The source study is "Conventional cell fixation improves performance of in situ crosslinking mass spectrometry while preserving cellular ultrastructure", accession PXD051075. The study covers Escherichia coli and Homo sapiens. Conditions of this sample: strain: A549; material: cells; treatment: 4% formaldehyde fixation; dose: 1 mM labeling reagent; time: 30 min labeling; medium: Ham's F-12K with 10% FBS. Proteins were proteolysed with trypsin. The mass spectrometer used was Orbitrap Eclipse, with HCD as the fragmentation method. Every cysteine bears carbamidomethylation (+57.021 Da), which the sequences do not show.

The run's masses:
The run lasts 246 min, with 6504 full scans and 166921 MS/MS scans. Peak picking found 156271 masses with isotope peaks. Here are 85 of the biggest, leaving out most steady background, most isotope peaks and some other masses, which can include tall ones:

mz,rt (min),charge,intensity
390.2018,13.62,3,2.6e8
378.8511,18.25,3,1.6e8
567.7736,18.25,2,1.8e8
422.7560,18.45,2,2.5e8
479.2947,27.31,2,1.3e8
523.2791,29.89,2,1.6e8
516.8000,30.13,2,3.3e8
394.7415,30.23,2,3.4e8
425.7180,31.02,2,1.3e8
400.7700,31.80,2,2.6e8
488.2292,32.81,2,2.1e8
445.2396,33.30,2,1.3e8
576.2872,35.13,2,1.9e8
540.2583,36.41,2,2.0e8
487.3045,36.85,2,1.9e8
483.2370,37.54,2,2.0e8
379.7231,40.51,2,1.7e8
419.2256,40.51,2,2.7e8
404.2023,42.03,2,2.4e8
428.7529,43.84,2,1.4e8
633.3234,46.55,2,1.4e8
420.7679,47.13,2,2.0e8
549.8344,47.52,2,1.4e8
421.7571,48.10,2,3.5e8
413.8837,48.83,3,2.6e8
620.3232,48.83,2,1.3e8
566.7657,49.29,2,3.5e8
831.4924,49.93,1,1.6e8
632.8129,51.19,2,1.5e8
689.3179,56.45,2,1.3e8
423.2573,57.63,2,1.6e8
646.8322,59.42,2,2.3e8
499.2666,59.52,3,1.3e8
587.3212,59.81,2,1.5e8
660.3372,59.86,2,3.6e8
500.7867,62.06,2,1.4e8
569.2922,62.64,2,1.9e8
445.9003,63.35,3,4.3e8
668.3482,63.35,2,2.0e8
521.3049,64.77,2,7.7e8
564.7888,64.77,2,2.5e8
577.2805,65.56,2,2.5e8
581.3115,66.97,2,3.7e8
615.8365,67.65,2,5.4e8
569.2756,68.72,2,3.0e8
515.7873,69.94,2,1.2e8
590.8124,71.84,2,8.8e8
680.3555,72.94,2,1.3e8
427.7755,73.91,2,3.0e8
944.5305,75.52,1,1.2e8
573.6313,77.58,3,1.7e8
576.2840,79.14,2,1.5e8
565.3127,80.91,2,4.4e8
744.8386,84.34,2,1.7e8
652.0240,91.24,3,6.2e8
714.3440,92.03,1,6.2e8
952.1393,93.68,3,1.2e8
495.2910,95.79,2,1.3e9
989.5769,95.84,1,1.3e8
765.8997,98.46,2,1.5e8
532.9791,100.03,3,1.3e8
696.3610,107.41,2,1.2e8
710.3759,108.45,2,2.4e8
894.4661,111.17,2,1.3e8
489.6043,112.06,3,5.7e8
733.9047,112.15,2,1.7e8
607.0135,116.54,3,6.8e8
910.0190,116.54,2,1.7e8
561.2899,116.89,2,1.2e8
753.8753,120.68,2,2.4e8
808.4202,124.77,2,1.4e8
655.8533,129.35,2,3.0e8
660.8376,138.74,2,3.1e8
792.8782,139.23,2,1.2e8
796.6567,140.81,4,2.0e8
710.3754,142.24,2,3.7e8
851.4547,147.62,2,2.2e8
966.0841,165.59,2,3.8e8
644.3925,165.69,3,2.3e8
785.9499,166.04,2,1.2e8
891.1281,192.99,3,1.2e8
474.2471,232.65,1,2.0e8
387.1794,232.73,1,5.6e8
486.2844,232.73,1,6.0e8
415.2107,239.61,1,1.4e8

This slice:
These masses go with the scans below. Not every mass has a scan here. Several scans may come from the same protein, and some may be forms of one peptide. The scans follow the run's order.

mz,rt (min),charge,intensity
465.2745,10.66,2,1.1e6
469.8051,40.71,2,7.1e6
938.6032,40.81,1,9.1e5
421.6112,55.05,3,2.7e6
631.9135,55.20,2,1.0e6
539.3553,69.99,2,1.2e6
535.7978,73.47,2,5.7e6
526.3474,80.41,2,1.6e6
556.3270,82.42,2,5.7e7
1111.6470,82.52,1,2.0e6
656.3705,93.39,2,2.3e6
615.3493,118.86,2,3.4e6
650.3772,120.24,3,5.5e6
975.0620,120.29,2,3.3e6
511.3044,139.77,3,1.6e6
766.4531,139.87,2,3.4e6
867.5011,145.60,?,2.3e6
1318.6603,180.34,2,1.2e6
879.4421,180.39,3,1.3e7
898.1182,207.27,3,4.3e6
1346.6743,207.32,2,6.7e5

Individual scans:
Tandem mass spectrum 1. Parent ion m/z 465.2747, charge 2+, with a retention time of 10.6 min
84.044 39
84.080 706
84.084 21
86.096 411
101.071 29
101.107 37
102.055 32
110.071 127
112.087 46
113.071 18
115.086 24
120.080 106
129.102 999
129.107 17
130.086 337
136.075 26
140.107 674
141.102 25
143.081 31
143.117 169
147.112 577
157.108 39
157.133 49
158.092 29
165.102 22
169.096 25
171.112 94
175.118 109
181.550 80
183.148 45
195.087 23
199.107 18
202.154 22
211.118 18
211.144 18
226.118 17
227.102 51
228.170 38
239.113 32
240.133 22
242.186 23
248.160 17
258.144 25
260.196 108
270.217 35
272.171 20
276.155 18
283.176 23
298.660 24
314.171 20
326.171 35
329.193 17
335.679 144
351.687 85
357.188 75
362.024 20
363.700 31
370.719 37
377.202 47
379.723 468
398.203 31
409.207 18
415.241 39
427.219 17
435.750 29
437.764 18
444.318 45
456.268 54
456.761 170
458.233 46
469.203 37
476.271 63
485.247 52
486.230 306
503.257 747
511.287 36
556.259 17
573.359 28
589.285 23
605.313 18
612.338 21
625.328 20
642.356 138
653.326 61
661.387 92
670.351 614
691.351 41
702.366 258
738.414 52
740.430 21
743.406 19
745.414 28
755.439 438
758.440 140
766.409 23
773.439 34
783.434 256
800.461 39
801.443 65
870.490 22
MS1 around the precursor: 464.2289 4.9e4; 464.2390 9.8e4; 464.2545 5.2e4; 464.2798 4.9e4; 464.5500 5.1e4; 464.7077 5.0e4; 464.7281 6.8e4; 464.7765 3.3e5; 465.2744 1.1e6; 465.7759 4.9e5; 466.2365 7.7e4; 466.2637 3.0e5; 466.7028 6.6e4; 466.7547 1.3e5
Best candidate: RAEEK[+56.0262]IK
ID confidence: fairly high
Ion assignments:
84.044 immonium E-H2O
84.080 immonium K-NH3
86.096 immonium L/I
101.107 immonium K
102.055 immonium E
112.087 immonium R-NH3
129.102 y(1)-H2O
130.086 y(1)-NH3
147.112 y(1)
211.118 b(2)-NH3
242.186 y(2)-H2O
260.196 y(2)
329.193 a(3)
335.679 b(5)²⁺
357.188 b(3)
444.318 y(3)
456.268 precursor-H2O²⁺
456.761 precursor-NH3²⁺
458.233 a(4)
469.203 b(4)-NH3
486.230 b(4)
573.359 y(4)
642.356 a(5)
653.326 b(5)-NH3
670.351 b(5)
755.439 a(6)
766.409 b(6)-NH3
773.439 y(6)
783.434 b(6)

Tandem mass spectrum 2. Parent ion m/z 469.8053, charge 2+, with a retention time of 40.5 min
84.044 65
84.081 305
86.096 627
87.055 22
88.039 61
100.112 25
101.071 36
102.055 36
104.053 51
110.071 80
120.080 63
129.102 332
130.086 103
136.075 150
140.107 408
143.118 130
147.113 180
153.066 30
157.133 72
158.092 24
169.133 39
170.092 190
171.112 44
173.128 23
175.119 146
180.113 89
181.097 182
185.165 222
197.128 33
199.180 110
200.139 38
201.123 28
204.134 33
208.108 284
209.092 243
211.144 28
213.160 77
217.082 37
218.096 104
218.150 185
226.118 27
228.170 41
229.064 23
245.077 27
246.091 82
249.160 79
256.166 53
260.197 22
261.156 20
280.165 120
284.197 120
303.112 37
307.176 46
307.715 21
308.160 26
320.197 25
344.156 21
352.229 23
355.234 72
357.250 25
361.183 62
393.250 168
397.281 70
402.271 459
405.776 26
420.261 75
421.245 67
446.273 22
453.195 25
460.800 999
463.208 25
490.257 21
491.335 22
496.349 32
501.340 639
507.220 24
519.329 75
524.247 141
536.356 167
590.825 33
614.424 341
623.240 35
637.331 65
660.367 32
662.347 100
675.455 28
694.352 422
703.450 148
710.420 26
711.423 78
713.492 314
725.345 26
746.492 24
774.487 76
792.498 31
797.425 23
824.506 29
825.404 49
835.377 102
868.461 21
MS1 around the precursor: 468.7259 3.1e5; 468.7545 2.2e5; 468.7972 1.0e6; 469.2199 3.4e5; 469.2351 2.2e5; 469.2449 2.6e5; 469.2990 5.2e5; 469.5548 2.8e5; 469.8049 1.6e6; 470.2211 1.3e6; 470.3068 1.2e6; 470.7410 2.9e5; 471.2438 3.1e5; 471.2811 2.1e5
Best candidate: QPVIVK[+56.0262]AK
ID confidence: fairly high
Ion assignments:
84.044 immonium Q-NH3
84.081 immonium K-NH3
86.096 immonium L/I
101.071 a(1)
129.102 y(1)-H2O
130.086 y(1)-NH3
147.113 y(1)
169.133 int(PV-CO)
185.165 int(VI-CO)
197.128 int(PV)
200.139 y(2)-H2O
201.123 y(2)-NH3
208.108 b(2)-H2O
209.092 b(2)-NH3
213.160 int(VI)
218.150 y(2)
226.118 b(2)
228.170 int(K[+56.0262]A-CO)
256.166 int(K[+56.0262]A)
284.197 int(VK[+56.0262])
307.176 b(3)-H2O
307.715 y(5)²⁺
308.160 b(3)-NH3
352.229 b(6)-H2O²⁺
355.234 int(VK[+56.0262]A)
357.250 y(6)²⁺
397.281 int(IVK[+56.0262])
402.271 y(3)
405.776 y(7)²⁺
420.261 b(4)-H2O
421.245 b(4)-NH3
460.800 precursor-H2O²⁺
496.349 int(VIVK[+56.0262])
501.340 y(4)
519.329 b(5)-H2O
614.424 y(5)
703.450 b(6)-H2O
713.492 y(6)
774.487 b(7)-H2O
792.498 b(7)

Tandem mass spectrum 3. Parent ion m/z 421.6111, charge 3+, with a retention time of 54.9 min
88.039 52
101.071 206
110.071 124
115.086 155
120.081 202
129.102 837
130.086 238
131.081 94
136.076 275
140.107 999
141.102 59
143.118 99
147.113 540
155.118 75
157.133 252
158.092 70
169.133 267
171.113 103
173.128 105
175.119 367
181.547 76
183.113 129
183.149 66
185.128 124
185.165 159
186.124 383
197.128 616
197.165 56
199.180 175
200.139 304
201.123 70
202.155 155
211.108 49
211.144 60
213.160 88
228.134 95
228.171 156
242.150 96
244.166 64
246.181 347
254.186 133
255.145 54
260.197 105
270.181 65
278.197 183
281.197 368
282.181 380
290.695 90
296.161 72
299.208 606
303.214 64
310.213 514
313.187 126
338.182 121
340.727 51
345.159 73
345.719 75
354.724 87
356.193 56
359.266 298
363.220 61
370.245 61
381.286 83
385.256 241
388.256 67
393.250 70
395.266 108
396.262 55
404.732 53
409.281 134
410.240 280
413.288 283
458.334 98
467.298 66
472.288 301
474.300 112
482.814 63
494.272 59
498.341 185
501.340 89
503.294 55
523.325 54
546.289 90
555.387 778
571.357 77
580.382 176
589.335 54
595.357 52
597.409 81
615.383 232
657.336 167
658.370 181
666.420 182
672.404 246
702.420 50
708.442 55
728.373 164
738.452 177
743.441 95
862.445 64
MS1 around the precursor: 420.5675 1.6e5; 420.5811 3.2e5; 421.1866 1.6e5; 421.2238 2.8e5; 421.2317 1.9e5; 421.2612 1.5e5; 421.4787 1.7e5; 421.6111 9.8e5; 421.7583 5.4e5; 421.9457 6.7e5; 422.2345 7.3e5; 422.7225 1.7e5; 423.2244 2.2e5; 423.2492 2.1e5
Best candidate: GKLPK[+56.0262]QPVIVK
ID confidence: fairly high
Ion assignments:
101.071 immonium Q
129.102 y(1)-H2O
130.086 y(1)-NH3
141.102 b(3)-H2O²⁺
147.113 y(1)
186.124 b(2)
228.171 y(2)-H2O
246.181 y(2)
278.197 y(5)²⁺
281.197 b(3)-H2O
282.181 b(3)-NH3
290.695 b(5)²⁺
299.208 b(3)
310.213 int(PVI)
345.719 b(6)-H2O²⁺
354.724 b(6)²⁺
359.266 y(3)
395.266 int(LPK[+56.0262])
396.262 b(4)
409.281 int(PVIV)
410.240 int(PK[+56.0262]Q)
458.334 y(4)
474.300 y(8)-NH3²⁺
482.814 y(8)²⁺
523.325 int(LPK[+56.0262]Q)
555.387 y(5)
580.382 b(5)
666.420 y(6)-NH3
708.442 b(6)

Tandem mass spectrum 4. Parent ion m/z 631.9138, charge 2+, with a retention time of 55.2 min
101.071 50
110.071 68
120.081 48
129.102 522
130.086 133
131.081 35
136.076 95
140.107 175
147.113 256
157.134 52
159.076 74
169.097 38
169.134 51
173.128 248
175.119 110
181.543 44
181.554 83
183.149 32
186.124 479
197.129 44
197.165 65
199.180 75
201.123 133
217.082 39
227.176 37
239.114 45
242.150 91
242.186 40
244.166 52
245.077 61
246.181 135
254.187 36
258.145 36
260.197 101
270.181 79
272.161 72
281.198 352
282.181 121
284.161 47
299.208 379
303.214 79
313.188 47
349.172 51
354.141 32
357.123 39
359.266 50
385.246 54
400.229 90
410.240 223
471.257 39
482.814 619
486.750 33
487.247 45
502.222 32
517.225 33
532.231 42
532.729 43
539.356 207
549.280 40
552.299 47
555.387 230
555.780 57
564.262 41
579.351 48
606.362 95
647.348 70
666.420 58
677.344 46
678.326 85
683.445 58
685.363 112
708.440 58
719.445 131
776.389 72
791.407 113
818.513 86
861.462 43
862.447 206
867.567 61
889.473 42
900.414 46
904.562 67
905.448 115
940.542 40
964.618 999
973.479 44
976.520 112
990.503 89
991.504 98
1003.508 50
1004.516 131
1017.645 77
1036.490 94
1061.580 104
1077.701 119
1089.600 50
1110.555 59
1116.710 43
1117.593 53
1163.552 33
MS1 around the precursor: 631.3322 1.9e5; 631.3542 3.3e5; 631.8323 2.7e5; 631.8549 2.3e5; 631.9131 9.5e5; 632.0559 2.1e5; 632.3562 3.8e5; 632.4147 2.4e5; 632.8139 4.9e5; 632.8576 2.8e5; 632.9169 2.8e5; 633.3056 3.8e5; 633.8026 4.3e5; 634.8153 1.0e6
Same neutral mass as scan 3, in a different charge state and at about the same time. Recurring here: scan 3's b(2), b(3), b(6), y(1), y(2), y(3), y(5) and y(8)²⁺.
Best candidate: GKLPK[+56.0262]QPVIVK
ID confidence: fairly high
Ion assignments:
101.071 immonium Q
129.102 y(1)-H2O
130.086 y(1)-NH3
147.113 y(1)
169.097 b(2)-NH3
169.134 int(PV-CO)
186.124 b(2)
197.129 int(PV)
242.186 int(KL)
246.181 y(2)
281.198 b(3)-H2O
282.181 b(3)-NH3
299.208 b(3)
313.188 int(K[+56.0262]Q)
359.266 y(3)
410.240 int(PK[+56.0262]Q)
482.814 y(8)²⁺
539.356 y(9)²⁺
555.387 y(5)
606.362 int(PK[+56.0262]QPV)
666.420 y(6)-NH3
683.445 y(6)
708.440 b(6)
719.445 int(PK[+56.0262]QPVI)
867.567 y(7)
904.562 b(8)
964.618 y(8)
1017.645 b(9)
1077.701 y(9)
1116.710 b(10)

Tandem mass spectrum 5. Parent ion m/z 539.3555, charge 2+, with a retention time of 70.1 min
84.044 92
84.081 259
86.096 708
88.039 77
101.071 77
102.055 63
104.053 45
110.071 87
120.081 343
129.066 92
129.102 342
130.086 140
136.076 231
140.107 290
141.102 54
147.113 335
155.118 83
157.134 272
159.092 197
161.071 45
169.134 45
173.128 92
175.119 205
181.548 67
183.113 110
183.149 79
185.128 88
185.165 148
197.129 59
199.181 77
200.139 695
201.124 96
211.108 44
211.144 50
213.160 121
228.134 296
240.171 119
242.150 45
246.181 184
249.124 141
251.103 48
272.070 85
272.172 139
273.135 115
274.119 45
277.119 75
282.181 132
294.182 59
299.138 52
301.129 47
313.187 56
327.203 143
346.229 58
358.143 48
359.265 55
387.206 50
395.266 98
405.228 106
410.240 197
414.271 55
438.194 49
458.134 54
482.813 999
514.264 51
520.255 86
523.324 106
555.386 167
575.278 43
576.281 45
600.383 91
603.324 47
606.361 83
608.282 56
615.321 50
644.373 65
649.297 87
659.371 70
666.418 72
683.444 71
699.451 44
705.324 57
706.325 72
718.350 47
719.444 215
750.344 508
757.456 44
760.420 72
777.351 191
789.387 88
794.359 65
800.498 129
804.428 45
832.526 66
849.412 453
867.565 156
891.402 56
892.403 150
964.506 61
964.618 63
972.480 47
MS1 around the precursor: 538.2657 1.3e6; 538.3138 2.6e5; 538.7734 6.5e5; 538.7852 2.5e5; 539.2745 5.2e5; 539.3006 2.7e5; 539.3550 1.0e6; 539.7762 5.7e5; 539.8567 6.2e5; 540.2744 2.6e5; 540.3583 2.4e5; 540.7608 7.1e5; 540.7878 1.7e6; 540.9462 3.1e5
Against scan 3, this peptide measures about 185.12 Da lighter. The peaks in common include that scan's y(1), y(2), y(3), y(5) and y(8)²⁺. Shifted by that mass: scan 3's b(4) to 211.144 (b(2) here), b(5) to 395.266 (b(3) here), b(6) to 523.324 (b(4) here).
Best candidate: LPK[+56.0262]QPVIVK
ID confidence: fairly high
Ion assignments:
84.044 immonium Q-NH3
84.081 immonium K-NH3
86.096 immonium L/I
101.071 immonium Q
129.102 y(1)-H2O
130.086 y(1)-NH3
147.113 y(1)
183.149 a(2)
211.144 b(2)
246.181 y(2)
359.265 y(3)
395.266 b(3)
410.240 int(PK[+56.0262]Q)
482.813 y(8)²⁺
523.324 b(4)
555.386 y(5)
606.361 int(PK[+56.0262]QPV)
666.418 y(6)-NH3
683.444 y(6)
719.444 b(6)
832.526 b(7)
867.565 y(7)
964.618 y(8)

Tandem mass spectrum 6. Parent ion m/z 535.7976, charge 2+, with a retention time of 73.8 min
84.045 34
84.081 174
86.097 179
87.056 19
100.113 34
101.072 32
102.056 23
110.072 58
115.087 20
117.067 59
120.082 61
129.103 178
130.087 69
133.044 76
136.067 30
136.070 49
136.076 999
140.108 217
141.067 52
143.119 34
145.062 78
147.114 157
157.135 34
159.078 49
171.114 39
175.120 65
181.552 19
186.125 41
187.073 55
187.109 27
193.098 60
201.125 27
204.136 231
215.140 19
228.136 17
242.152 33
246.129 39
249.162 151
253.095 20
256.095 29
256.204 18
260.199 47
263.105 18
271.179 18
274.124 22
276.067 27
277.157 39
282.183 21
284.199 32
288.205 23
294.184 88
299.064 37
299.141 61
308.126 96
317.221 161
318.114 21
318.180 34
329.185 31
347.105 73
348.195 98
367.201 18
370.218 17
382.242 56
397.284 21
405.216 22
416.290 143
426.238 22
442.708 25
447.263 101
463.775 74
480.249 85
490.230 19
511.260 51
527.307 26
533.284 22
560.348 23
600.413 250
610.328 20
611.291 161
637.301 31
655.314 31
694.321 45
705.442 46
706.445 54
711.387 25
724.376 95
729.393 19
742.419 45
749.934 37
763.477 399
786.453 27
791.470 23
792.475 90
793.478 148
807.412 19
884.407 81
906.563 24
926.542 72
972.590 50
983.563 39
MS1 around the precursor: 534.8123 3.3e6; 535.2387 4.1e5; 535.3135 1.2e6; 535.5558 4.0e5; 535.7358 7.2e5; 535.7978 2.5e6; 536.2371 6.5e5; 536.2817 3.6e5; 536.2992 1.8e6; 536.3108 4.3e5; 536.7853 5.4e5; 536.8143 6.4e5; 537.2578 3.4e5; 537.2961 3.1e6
Best candidate: SGYYK[+56.0262]VLGK
ID confidence: fairly high
Ion assignments:
84.081 immonium K-NH3
86.097 immonium L/I
117.067 a(2)
129.103 y(1)-H2O
130.087 y(1)-NH3
136.076 immonium Y
143.119 int(LG-CO)
145.062 b(2)
147.114 y(1)
171.114 int(LG)
186.125 y(2)-H2O
187.109 y(2)-NH3
204.136 y(2)
256.204 int(K[+56.0262]V-CO)
284.199 int(K[+56.0262]V)
308.126 b(3)
317.221 y(3)
348.195 int(YK[+56.0262])
382.242 y(6)²⁺
397.284 int(K[+56.0262]VL)
416.290 y(4)
447.263 int(YK[+56.0262]V)
463.775 y(7)²⁺
511.260 int(YYK[+56.0262])
560.348 int(YK[+56.0262]VL)
600.413 y(5)
610.328 int(YYK[+56.0262]V)
637.301 b(5)-H2O
655.314 b(5)
763.477 y(6)
926.542 y(7)
983.563 y(8)

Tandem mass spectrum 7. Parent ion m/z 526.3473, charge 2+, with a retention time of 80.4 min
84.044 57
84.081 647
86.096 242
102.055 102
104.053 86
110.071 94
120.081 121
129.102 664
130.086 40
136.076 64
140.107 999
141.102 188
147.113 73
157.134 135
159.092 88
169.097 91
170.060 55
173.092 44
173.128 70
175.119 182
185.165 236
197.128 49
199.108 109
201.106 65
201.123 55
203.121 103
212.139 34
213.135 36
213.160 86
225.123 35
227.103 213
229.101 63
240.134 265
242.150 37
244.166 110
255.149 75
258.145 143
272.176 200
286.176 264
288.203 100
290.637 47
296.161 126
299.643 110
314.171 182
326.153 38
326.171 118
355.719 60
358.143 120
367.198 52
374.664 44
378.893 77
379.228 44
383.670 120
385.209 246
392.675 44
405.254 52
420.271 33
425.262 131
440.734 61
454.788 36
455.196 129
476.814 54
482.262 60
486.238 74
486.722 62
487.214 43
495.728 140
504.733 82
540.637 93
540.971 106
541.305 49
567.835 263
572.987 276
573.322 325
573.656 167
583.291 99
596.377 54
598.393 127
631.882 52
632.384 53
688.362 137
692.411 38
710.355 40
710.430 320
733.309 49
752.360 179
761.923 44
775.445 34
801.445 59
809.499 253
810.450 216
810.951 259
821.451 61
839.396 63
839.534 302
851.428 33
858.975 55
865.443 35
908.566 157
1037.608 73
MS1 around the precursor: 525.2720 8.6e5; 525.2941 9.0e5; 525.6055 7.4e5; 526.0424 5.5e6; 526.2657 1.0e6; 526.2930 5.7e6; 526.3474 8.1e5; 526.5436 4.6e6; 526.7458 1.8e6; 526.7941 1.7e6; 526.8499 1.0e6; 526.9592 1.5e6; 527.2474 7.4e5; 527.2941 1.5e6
Best candidate: VLGK[+56.0262]GK[+56.0262]LPK
ID confidence: low
Ion assignments:
84.081 immonium K-NH3
86.096 immonium L/I
129.102 y(1)-H2O
130.086 y(1)-NH3
147.113 y(1)
185.165 a(2)
213.160 b(2)
244.166 y(2)
420.271 y(7)²⁺
476.814 y(8)²⁺
598.393 y(5)
839.534 y(7)

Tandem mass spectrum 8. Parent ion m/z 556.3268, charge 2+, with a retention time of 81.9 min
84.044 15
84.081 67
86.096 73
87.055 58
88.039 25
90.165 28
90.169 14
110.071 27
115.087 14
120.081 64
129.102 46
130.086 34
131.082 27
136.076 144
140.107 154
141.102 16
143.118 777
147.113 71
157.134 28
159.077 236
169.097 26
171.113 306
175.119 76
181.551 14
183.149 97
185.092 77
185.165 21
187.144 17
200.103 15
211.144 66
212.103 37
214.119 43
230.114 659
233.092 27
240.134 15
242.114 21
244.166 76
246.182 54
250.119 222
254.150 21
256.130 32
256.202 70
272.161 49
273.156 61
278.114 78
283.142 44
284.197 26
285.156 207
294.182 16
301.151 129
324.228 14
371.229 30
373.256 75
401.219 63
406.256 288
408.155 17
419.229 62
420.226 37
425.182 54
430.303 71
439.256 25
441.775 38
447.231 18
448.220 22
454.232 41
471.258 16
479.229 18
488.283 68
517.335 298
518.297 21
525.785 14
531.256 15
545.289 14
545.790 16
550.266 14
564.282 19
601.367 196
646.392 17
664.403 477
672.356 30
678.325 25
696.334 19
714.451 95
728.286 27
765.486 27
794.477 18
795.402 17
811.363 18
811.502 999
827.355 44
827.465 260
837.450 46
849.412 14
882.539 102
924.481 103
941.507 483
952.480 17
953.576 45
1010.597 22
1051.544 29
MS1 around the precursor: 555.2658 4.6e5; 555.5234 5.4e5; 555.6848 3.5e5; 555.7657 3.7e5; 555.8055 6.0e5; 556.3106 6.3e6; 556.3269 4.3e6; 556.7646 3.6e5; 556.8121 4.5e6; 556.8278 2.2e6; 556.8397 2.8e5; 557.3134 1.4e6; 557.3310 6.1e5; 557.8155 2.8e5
Best candidate: TGAAPIIDVVR
ID confidence: high
Ion assignments:
86.096 immonium L/I
88.039 immonium D
131.082 a(2)
159.077 b(2)
175.119 y(1)
200.103 int(GAA)
212.103 b(3)-H2O
230.114 b(3)
240.134 int(AAP)
273.156 a(4)
283.142 b(4)-H2O
301.151 b(4)
324.228 int(PII)
373.256 y(3)
406.256 y(7)²⁺
439.256 int(PIID)
441.775 y(8)²⁺
471.258 y(4)-NH3
488.283 y(4)
601.367 y(5)
714.451 y(6)
794.477 y(7)-NH3
811.502 y(7)
882.539 y(8)
953.576 y(9)
1010.597 y(10)

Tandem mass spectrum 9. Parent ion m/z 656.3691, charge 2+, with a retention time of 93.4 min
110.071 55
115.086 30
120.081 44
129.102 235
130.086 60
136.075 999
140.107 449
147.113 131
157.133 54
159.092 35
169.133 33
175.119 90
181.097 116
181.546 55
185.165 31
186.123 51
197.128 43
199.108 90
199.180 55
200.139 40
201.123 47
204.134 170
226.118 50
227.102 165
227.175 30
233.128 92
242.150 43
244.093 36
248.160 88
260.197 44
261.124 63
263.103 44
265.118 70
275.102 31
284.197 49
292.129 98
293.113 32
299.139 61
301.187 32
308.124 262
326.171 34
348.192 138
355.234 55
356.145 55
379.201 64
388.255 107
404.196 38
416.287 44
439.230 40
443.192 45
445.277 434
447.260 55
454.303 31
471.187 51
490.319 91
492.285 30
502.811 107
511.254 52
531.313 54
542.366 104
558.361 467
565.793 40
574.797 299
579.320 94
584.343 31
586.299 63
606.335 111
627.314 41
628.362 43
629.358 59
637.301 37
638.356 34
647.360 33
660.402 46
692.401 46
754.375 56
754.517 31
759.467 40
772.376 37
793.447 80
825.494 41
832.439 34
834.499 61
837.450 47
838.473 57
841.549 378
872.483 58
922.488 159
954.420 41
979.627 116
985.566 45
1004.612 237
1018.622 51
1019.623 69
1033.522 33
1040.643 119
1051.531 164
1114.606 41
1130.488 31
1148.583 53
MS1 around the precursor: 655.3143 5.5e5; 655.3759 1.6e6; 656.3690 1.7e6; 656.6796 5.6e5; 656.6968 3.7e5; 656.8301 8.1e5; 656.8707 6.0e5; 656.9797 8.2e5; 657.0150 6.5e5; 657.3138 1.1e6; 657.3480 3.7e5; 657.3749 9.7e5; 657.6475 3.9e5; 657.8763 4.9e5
Relative to scan 6, the neutral mass is about 241.14 Da heavier. Shared peaks include scan 6's b(3), y(1) and y(2). Moved by the same mass, divided by the ion's charge: scan 6's y(3) to 558.361 (y(5) here), y(5) to 841.549 (y(7) here), y(6) to 1004.612 (y(8) here), y(6)²⁺ to 502.811 (y(8)²⁺ here), y(7)²⁺ to 584.343 (y(9)²⁺ here).
Best candidate: SGYYK[+56.0262]VLGK[+56.0262]GK
ID confidence: fairly high
Ion assignments:
129.102 y(1)-H2O
130.086 y(1)-NH3
136.075 immonium Y
147.113 y(1)
186.123 y(2)-H2O
204.134 y(2)
242.150 int(GK[+56.0262])
284.197 int(K[+56.0262]V)
308.124 b(3)
348.192 int(YK[+56.0262])
355.234 int(LGK[+56.0262])
388.255 y(3)
443.192 a(4)
445.277 y(4)
447.260 int(YK[+56.0262]V)
454.303 int(K[+56.0262]VLG)
471.187 b(4)
502.811 y(8)²⁺
511.254 int(YYK[+56.0262])
558.361 y(5)
574.797 b(10)-NH3²⁺
584.343 y(9)²⁺
637.301 b(5)-H2O
647.360 precursor-H2O²⁺
754.375 b(6)
841.549 y(7)
1004.612 y(8)

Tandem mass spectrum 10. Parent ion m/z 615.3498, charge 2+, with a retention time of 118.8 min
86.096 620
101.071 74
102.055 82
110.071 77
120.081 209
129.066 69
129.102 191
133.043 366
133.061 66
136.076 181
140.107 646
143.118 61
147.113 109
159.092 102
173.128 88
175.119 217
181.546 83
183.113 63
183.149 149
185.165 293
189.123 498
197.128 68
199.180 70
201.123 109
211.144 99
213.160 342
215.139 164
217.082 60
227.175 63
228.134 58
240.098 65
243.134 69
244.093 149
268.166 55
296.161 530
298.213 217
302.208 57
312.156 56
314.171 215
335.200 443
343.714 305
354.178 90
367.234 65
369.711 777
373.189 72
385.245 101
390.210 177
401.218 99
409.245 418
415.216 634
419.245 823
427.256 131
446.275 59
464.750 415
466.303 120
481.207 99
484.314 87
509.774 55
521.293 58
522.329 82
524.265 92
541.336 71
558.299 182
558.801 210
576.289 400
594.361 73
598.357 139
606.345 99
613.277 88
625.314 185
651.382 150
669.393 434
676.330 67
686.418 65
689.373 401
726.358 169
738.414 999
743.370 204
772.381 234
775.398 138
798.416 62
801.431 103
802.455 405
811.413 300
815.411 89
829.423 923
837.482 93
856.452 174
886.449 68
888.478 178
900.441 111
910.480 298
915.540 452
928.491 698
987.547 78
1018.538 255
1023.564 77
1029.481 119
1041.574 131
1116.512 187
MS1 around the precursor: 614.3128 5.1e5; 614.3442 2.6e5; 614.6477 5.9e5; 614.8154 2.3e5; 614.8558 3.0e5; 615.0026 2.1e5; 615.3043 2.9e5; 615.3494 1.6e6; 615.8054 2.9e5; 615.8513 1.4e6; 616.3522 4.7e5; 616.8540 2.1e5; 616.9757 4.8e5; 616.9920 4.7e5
Best candidate: IK[+56.0262]SVGGACVLVA
ID confidence: fairly high
Ion assignments:
86.096 immonium L/I
133.043 immonium C(cam)
189.123 y(2)
298.213 b(2)
302.208 y(3)
335.200 b(7)²⁺
367.234 b(3)-H2O
373.189 int(CVL)
385.245 b(3)
415.216 b(8)²⁺
464.750 b(9)²⁺
466.303 b(4)-H2O
484.314 b(4)
521.293 b(10)²⁺
541.336 b(5)
598.357 b(6)
606.345 precursor-H2O²⁺
651.382 b(7)-H2O
669.393 b(7)
801.431 a(8)
811.413 b(8)-H2O
829.423 b(8)
910.480 b(9)-H2O
928.491 b(9)
1023.564 b(10)-H2O
1041.574 b(10)

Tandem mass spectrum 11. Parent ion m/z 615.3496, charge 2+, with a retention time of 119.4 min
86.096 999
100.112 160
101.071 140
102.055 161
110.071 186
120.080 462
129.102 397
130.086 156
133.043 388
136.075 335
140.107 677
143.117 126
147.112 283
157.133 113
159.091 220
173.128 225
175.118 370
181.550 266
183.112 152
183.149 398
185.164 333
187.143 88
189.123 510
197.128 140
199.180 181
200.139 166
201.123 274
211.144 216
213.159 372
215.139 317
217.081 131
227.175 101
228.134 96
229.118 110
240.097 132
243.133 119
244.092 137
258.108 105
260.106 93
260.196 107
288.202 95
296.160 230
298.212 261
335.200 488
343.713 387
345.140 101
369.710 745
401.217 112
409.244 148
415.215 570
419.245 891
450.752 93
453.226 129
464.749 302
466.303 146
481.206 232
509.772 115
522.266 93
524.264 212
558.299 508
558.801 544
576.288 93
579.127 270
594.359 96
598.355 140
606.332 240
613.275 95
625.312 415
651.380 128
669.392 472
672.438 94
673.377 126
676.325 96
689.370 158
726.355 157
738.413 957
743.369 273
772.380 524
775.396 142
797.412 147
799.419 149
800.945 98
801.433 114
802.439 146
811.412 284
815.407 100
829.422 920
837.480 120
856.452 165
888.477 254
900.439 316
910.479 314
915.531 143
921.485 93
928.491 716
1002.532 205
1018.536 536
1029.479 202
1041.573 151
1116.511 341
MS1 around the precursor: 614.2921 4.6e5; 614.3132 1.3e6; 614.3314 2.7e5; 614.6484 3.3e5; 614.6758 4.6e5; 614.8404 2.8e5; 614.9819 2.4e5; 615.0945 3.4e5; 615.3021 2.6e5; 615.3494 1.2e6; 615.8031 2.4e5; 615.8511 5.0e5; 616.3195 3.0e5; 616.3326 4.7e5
Same precursor as scan 10. Recurring here: that scan's b(7), b(7)²⁺, b(8), b(8)²⁺, b(9), b(9)²⁺, b(10) and y(2).
Best candidate: IK[+56.0262]SVGGACVLVA
ID confidence: fairly high
Ion assignments:
86.096 immonium L/I
133.043 immonium C(cam)
189.123 y(2)
298.212 b(2)
335.200 b(7)²⁺
415.215 b(8)²⁺
464.749 b(9)²⁺
466.303 b(4)-H2O
598.355 b(6)
651.380 b(7)-H2O
669.392 b(7)
689.370 y(7)
811.412 b(8)-H2O
829.422 b(8)
910.479 b(9)-H2O
928.491 b(9)
1041.573 b(10)

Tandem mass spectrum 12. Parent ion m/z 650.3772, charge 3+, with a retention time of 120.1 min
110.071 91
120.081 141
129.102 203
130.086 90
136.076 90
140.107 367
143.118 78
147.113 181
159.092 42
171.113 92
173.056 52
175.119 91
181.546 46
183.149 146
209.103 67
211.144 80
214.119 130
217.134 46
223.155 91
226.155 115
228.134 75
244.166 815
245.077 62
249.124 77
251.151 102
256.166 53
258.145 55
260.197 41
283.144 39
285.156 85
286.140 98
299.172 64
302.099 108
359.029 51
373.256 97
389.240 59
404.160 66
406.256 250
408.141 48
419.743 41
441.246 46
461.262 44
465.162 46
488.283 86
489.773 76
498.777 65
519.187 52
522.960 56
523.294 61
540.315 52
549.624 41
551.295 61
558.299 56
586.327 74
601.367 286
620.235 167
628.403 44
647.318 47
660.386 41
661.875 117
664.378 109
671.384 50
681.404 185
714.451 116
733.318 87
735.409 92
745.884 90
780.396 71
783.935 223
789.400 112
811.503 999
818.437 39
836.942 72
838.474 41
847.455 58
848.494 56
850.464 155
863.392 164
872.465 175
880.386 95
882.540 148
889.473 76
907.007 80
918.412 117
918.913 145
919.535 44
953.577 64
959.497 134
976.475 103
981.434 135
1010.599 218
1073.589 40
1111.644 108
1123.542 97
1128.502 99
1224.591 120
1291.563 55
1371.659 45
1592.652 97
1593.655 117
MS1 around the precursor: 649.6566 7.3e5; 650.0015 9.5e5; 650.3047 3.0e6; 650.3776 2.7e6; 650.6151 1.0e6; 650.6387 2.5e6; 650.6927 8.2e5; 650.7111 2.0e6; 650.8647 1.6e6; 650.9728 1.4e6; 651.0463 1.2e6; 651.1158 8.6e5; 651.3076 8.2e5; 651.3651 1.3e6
Against scan 8, this peptide measures about 837.47 Da heavier. The peaks in common include that scan's y(4), y(5), y(6), y(7), y(7)²⁺, y(8), y(9) and y(10).
Best candidate: VNAAK[+56.0262]NK[+56.0262]TGAAPIIDVVR
ID confidence: fairly high
Ion assignments:
175.119 y(1)
214.119 b(2)
285.156 b(3)
373.256 y(3)
406.256 y(7)²⁺
419.743 b(7)²⁺
441.246 int(NAAK[+56.0262])
461.262 b(8)-H2O²⁺
488.283 y(4)
489.773 b(9)-H2O²⁺
498.777 b(9)²⁺
540.315 b(5)
601.367 y(5)
714.451 y(6)
811.503 y(7)
838.474 b(7)
882.540 y(8)
953.577 y(9)
1010.599 y(10)
1111.644 y(11)

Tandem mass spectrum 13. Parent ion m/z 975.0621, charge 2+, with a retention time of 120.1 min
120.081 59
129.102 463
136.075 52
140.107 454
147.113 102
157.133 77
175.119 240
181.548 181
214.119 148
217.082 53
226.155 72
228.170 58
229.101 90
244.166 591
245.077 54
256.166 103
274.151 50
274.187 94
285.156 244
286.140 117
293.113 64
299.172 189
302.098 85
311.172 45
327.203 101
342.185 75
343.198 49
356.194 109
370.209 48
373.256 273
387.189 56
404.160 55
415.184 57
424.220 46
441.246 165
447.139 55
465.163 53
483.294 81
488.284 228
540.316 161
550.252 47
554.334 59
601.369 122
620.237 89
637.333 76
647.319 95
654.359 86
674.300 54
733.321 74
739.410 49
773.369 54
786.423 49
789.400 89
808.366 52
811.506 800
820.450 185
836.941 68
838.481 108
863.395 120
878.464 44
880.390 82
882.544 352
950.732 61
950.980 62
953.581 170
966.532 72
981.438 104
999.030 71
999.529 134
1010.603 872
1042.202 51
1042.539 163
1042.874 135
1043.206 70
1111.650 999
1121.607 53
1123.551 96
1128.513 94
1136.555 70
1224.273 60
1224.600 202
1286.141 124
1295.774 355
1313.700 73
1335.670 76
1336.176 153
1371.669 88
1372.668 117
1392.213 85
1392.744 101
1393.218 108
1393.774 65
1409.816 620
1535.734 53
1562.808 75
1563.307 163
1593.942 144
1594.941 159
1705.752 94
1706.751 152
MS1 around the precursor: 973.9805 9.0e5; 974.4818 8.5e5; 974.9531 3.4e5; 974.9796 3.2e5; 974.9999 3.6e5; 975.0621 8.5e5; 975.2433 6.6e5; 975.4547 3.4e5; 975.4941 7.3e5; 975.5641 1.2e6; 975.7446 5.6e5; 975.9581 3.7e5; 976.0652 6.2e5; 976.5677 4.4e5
The same neutral mass as scan 12, in a different charge state and at about the same time. Shared peaks include scan 12's y(3), y(4), y(5), y(7), y(8), y(9), y(10) and y(11).
Best candidate: VNAAK[+56.0262]NK[+56.0262]TGAAPIIDVVR
ID confidence: fairly high
Ion assignments:
175.119 y(1)
214.119 b(2)
228.170 int(AK[+56.0262]-CO)
256.166 int(AK[+56.0262])
274.187 y(2)
285.156 b(3)
299.172 int(K[+56.0262]N)
327.203 int(AAK[+56.0262])
343.198 int(K[+56.0262]TG)
356.194 b(4)
370.209 int(AK[+56.0262]N)
373.256 y(3)
441.246 int(NAAK[+56.0262])
483.294 int(K[+56.0262]NK[+56.0262])
488.284 y(4)
540.316 b(5)
554.334 int(AK[+56.0262]NK[+56.0262])
601.369 y(5)
637.333 b(6)-NH3
654.359 b(6)
811.506 y(7)
838.481 b(7)
882.544 y(8)
953.581 y(9)
1010.603 y(10)
1111.650 y(11)
1121.607 b(11)-NH3
1295.774 y(12)
1409.816 y(13)
1593.942 y(14)
1594.941 y(14)+i

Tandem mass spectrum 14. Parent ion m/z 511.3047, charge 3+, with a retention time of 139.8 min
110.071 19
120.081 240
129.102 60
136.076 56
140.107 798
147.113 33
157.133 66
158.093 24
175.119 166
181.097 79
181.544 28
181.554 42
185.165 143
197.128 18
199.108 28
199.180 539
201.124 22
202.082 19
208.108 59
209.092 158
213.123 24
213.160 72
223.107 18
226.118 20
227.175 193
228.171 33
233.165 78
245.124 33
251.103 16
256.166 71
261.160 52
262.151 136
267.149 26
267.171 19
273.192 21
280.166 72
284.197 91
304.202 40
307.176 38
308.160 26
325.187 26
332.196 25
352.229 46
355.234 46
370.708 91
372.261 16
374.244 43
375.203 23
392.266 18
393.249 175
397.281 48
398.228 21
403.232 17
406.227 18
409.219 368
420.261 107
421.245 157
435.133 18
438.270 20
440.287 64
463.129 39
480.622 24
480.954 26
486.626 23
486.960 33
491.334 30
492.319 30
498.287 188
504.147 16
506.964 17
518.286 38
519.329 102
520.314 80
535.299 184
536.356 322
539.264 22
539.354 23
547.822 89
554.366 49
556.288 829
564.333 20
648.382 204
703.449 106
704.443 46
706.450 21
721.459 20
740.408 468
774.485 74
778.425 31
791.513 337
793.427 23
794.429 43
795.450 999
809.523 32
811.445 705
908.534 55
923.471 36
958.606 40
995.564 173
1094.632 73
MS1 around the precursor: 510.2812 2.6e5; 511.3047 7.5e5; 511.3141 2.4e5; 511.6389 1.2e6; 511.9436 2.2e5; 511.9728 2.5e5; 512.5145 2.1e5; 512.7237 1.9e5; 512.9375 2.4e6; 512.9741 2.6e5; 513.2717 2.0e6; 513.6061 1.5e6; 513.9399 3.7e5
Compared with scan 2, the neutral mass is about 593.30 Da heavier. The peaks in common include that scan's b(2). Shifted by that mass: that scan's y(1) to 740.408 (y(5) here), y(2) to 811.445 (y(6) here), y(3) to 995.564 (y(7) here), y(4) to 1094.632 (y(8) here).
Best candidate: QPVIVK[+56.0262]AK[+56.0262]FFSR
ID confidence: fairly high
Ion assignments:
120.081 immonium F
158.093 y(1)-NH3
175.119 y(1)
185.165 int(VI-CO)
197.128 int(PV)
208.108 b(2)-H2O
209.092 b(2)-NH3
213.160 int(VI)
226.118 b(2)
228.171 int(K[+56.0262]A-CO)
245.124 y(2)-NH3
256.166 int(K[+56.0262]A)
262.151 y(2)
284.197 int(VK[+56.0262])
304.202 int(K[+56.0262]F-CO)
307.176 b(3)-H2O
308.160 b(3)-NH3
325.187 b(3)
332.196 int(K[+56.0262]F)
352.229 b(6)-H2O²⁺
355.234 int(VK[+56.0262]A)
370.708 y(5)²⁺
397.281 int(IVK[+56.0262])
403.232 int(AK[+56.0262]F)
406.227 y(6)²⁺
409.219 y(3)
420.261 b(4)-H2O
421.245 b(4)-NH3
438.270 b(4)
440.287 int(K[+56.0262]AK[+56.0262])
498.287 y(7)²⁺
519.329 b(5)-H2O
520.314 b(5)-NH3
539.264 y(4)-NH3
539.354 int(VK[+56.0262]AK[+56.0262])
547.822 y(8)²⁺
556.288 y(4)
703.449 b(6)-H2O
721.459 b(6)
740.408 y(5)
774.485 b(7)-H2O
793.427 y(6)-H2O
811.445 y(6)
958.606 b(8)-H2O
995.564 y(7)
1094.632 y(8)

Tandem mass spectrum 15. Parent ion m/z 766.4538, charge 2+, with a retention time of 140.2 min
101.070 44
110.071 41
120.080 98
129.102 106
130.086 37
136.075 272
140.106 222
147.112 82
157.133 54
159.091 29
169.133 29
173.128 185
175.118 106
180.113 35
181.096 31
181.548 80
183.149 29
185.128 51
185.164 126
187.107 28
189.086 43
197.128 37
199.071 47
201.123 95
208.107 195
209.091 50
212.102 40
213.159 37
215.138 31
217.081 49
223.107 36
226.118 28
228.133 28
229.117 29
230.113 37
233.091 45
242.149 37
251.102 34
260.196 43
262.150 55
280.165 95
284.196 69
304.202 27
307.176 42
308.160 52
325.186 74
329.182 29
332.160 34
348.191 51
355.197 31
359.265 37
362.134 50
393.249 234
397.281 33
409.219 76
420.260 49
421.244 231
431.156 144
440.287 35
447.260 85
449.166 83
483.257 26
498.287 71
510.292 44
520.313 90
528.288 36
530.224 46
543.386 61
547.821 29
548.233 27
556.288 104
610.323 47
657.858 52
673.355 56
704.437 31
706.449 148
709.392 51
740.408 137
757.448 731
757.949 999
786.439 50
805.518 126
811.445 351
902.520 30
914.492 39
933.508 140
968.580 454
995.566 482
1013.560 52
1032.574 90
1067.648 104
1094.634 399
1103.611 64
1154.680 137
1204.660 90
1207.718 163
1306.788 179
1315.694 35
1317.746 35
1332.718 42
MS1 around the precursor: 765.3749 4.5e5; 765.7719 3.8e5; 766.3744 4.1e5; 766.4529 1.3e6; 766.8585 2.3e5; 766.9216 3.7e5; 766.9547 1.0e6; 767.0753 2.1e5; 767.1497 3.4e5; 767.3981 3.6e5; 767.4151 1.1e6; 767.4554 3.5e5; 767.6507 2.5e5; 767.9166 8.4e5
The same neutral mass as scan 14, at another charge and at about the same time. The peaks in common include scan 14's y(3), y(4), y(5), y(6), y(7), y(7)²⁺, y(8) and y(8)²⁺.
Best candidate: QPVIVK[+56.0262]AK[+56.0262]FFSR
ID confidence: fairly high
Ion assignments:
101.070 a(1)
120.080 immonium F
169.133 int(PV-CO)
175.118 y(1)
185.164 int(VI-CO)
197.128 int(PV)
208.107 b(2)-H2O
209.091 b(2)-NH3
213.159 int(VI)
226.118 b(2)
262.150 y(2)
284.196 int(VK[+56.0262])
307.176 b(3)-H2O
308.160 b(3)-NH3
325.186 b(3)
397.281 int(IVK[+56.0262])
409.219 y(3)
420.260 b(4)-H2O
421.244 b(4)-NH3
440.287 int(K[+56.0262]AK[+56.0262])
498.287 y(7)²⁺
520.313 b(5)-NH3
547.821 y(8)²⁺
556.288 y(4)
704.437 b(6)-NH3
740.408 y(5)
757.448 precursor-H2O²⁺
757.949 precursor-H2O²⁺+i
811.445 y(6)
995.566 y(7)
1094.634 y(8)
1207.718 y(9)
1306.788 y(10)

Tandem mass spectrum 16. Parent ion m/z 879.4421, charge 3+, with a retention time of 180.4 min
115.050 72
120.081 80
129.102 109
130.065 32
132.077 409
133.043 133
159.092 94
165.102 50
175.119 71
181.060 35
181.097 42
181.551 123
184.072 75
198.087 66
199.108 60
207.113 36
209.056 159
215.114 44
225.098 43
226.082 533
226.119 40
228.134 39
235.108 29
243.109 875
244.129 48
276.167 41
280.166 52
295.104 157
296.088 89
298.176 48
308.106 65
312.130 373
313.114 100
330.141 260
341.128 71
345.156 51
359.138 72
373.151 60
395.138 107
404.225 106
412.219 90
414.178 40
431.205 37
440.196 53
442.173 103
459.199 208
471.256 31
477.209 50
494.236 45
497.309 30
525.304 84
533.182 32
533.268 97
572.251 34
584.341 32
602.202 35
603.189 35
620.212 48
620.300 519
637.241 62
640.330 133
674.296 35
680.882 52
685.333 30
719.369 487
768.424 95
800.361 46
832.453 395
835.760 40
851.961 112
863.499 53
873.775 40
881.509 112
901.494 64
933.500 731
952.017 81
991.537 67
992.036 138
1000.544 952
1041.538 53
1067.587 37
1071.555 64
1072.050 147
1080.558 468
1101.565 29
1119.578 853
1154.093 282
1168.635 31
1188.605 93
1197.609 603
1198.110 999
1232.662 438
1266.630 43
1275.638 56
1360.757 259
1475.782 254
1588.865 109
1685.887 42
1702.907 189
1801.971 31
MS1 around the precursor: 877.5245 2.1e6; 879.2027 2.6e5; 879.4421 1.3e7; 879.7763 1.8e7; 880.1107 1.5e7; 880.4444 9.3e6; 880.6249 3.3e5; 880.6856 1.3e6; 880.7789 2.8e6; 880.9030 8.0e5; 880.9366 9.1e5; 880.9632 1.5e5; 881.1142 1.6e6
Best candidate: NQSFCPTVNLDKLWTLVSEQTR
ID confidence: high
Ion assignments:
120.081 immonium F
133.043 immonium C(cam)
159.092 immonium W
175.119 y(1)
181.097 int(PT-H2O)
199.108 int(PT)
207.113 int(SF-CO)
215.114 a(2)
225.098 b(2)-H2O
226.082 b(2)-NH3
228.134 int(NL)
235.108 int(SF)
243.109 b(2)
244.129 int(DK)
276.167 y(2)
280.166 int(PTV-H2O)
298.176 int(PTV)
308.106 int(FC)
312.130 b(3)-H2O
313.114 b(3)-NH3
330.141 b(3)
341.128 int(CPT-H2O)
359.138 int(CPT)
395.138 int(SFC)
404.225 y(3)
412.219 int(PTVN)
459.199 b(4)-H2O
471.256 int(NLDK)
477.209 b(4)
525.304 int(PTVNL)
533.268 y(4)
620.212 b(5)-NH3
620.300 y(5)
637.241 b(5)
640.330 int(PTVNLD)
680.882 y(11)²⁺
719.369 y(6)
832.453 y(7)
851.961 y(14)²⁺
873.775 precursor-NH3³⁺
901.494 y(15)²⁺
933.500 y(8)
952.017 y(16)²⁺
991.537 y(17)-H2O²⁺
992.036 y(17)-NH3²⁺
1000.544 y(17)²⁺
1071.555 y(18)-H2O²⁺
1072.050 y(18)-NH3²⁺
1080.558 y(18)²⁺
1101.565 y(9)-H2O
1119.578 y(9)
1154.093 y(19)²⁺
1188.605 y(20)-H2O²⁺
1197.609 y(20)²⁺
1198.110 y(20)²⁺+i
1232.662 y(10)
1360.757 y(11)
1475.782 y(12)
1588.865 y(13)
1685.887 y(14)-NH3
1702.907 y(14)
1801.971 y(15)

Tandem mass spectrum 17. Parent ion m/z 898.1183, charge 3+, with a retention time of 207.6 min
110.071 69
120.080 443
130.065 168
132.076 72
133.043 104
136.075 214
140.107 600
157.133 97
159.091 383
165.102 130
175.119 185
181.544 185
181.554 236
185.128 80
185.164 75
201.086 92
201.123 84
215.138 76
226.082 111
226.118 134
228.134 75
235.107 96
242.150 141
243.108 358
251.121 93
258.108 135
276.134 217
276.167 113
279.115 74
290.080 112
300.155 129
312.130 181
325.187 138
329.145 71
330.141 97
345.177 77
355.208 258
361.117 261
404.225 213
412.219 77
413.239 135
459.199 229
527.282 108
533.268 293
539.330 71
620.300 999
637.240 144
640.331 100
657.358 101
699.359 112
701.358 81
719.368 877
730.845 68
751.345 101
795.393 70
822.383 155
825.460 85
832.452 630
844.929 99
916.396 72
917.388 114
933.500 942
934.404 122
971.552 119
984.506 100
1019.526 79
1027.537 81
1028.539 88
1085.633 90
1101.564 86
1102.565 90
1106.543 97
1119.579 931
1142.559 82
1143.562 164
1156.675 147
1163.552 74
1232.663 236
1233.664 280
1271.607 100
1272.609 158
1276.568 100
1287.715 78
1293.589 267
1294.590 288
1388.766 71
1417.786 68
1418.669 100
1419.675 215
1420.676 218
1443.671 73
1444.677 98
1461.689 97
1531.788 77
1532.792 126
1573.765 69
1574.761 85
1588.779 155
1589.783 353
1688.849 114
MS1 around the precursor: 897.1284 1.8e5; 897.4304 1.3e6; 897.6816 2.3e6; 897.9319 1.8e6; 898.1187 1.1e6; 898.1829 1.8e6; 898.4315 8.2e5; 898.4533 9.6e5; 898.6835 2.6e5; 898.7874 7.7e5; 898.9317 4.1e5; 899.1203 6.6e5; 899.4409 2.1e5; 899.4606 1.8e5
Against scan 16, the neutral mass is about 56.03 Da heavier. Recurring here: scan 16's y(3), y(4), y(5), y(6), y(7), y(8), y(9) and y(10).
Best candidate: NQSFCPTVNLDK[+56.0262]LWTLVSEQTR
ID confidence: fairly high
Ion assignments:
120.080 immonium F
133.043 immonium C(cam)
159.091 immonium W
175.119 y(1)
201.123 int(TV)
215.138 int(TL)
226.082 b(2)-NH3
228.134 int(NL)
235.107 int(SF)
243.108 b(2)
258.108 int(EQ)
276.167 y(2)
300.155 int(DK[+56.0262])
312.130 b(3)-H2O
330.141 b(3)
404.225 y(3)
412.219 int(PTVN)
413.239 int(LDK[+56.0262])
459.199 b(4)-H2O
527.282 int(NLDK[+56.0262])
533.268 y(4)
620.300 y(5)
637.240 b(5)
640.331 int(PTVNLD)
701.358 y(6)-H2O
719.368 y(6)
730.845 b(12)²⁺
832.452 y(7)
916.396 b(8)-H2O
917.388 b(8)-NH3
933.500 y(8)
934.404 b(8)
1101.564 y(9)-H2O
1102.565 y(9)-H2O+i
1119.579 y(9)
1232.663 y(10)
1233.664 y(10)+i
1276.568 b(11)
1573.765 b(13)
1574.761 b(13)+i

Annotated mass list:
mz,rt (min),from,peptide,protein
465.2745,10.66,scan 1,RAEEK[+56.0262]IK,RPL27A
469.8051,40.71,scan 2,QPVIVK[+56.0262]AK,RPL27A
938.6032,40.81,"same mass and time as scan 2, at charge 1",QPVIVK[+56.0262]AK,RPL27A
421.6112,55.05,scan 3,GKLPK[+56.0262]QPVIVK,RPL27A
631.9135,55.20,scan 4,GKLPK[+56.0262]QPVIVK,RPL27A
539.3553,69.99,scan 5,LPK[+56.0262]QPVIVK,RPL27A
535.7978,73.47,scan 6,SGYYK[+56.0262]VLGK,RPL27A
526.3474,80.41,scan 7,VLGK[+56.0262]GK[+56.0262]LPK (only a guess),"RPL27A, if the peptide is right"
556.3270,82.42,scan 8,TGAAPIIDVVR,RPL27A
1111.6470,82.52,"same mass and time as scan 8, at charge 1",TGAAPIIDVVR,RPL27A
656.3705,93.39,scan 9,SGYYK[+56.0262]VLGK[+56.0262]GK,RPL27A
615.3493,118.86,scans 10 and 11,IK[+56.0262]SVGGACVLVA,RPL27A
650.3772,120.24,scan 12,VNAAK[+56.0262]NK[+56.0262]TGAAPIIDVVR,RPL27A
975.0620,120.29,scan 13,VNAAK[+56.0262]NK[+56.0262]TGAAPIIDVVR,RPL27A
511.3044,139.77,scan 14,QPVIVK[+56.0262]AK[+56.0262]FFSR,RPL27A
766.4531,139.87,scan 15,QPVIVK[+56.0262]AK[+56.0262]FFSR,RPL27A
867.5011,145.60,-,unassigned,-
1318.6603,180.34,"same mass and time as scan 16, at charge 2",NQSFCPTVNLDKLWTLVSEQTR,RPL27A
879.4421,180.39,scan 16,NQSFCPTVNLDKLWTLVSEQTR,RPL27A
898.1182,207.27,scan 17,NQSFCPTVNLDK[+56.0262]LWTLVSEQTR,RPL27A
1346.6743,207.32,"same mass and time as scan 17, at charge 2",NQSFCPTVNLDK[+56.0262]LWTLVSEQTR,RPL27A

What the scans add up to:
- Scans 1, 2, 3, 4, 5, 6, 8, 9, 10, 11, 12, 13, 14, 15, 16 and 17: 11 peptides of Large ribosomal subunit protein uL15 (RPL27A, P46776). These scans cover residues 66-148 of its 148 residues. Scan 7 may belong here too.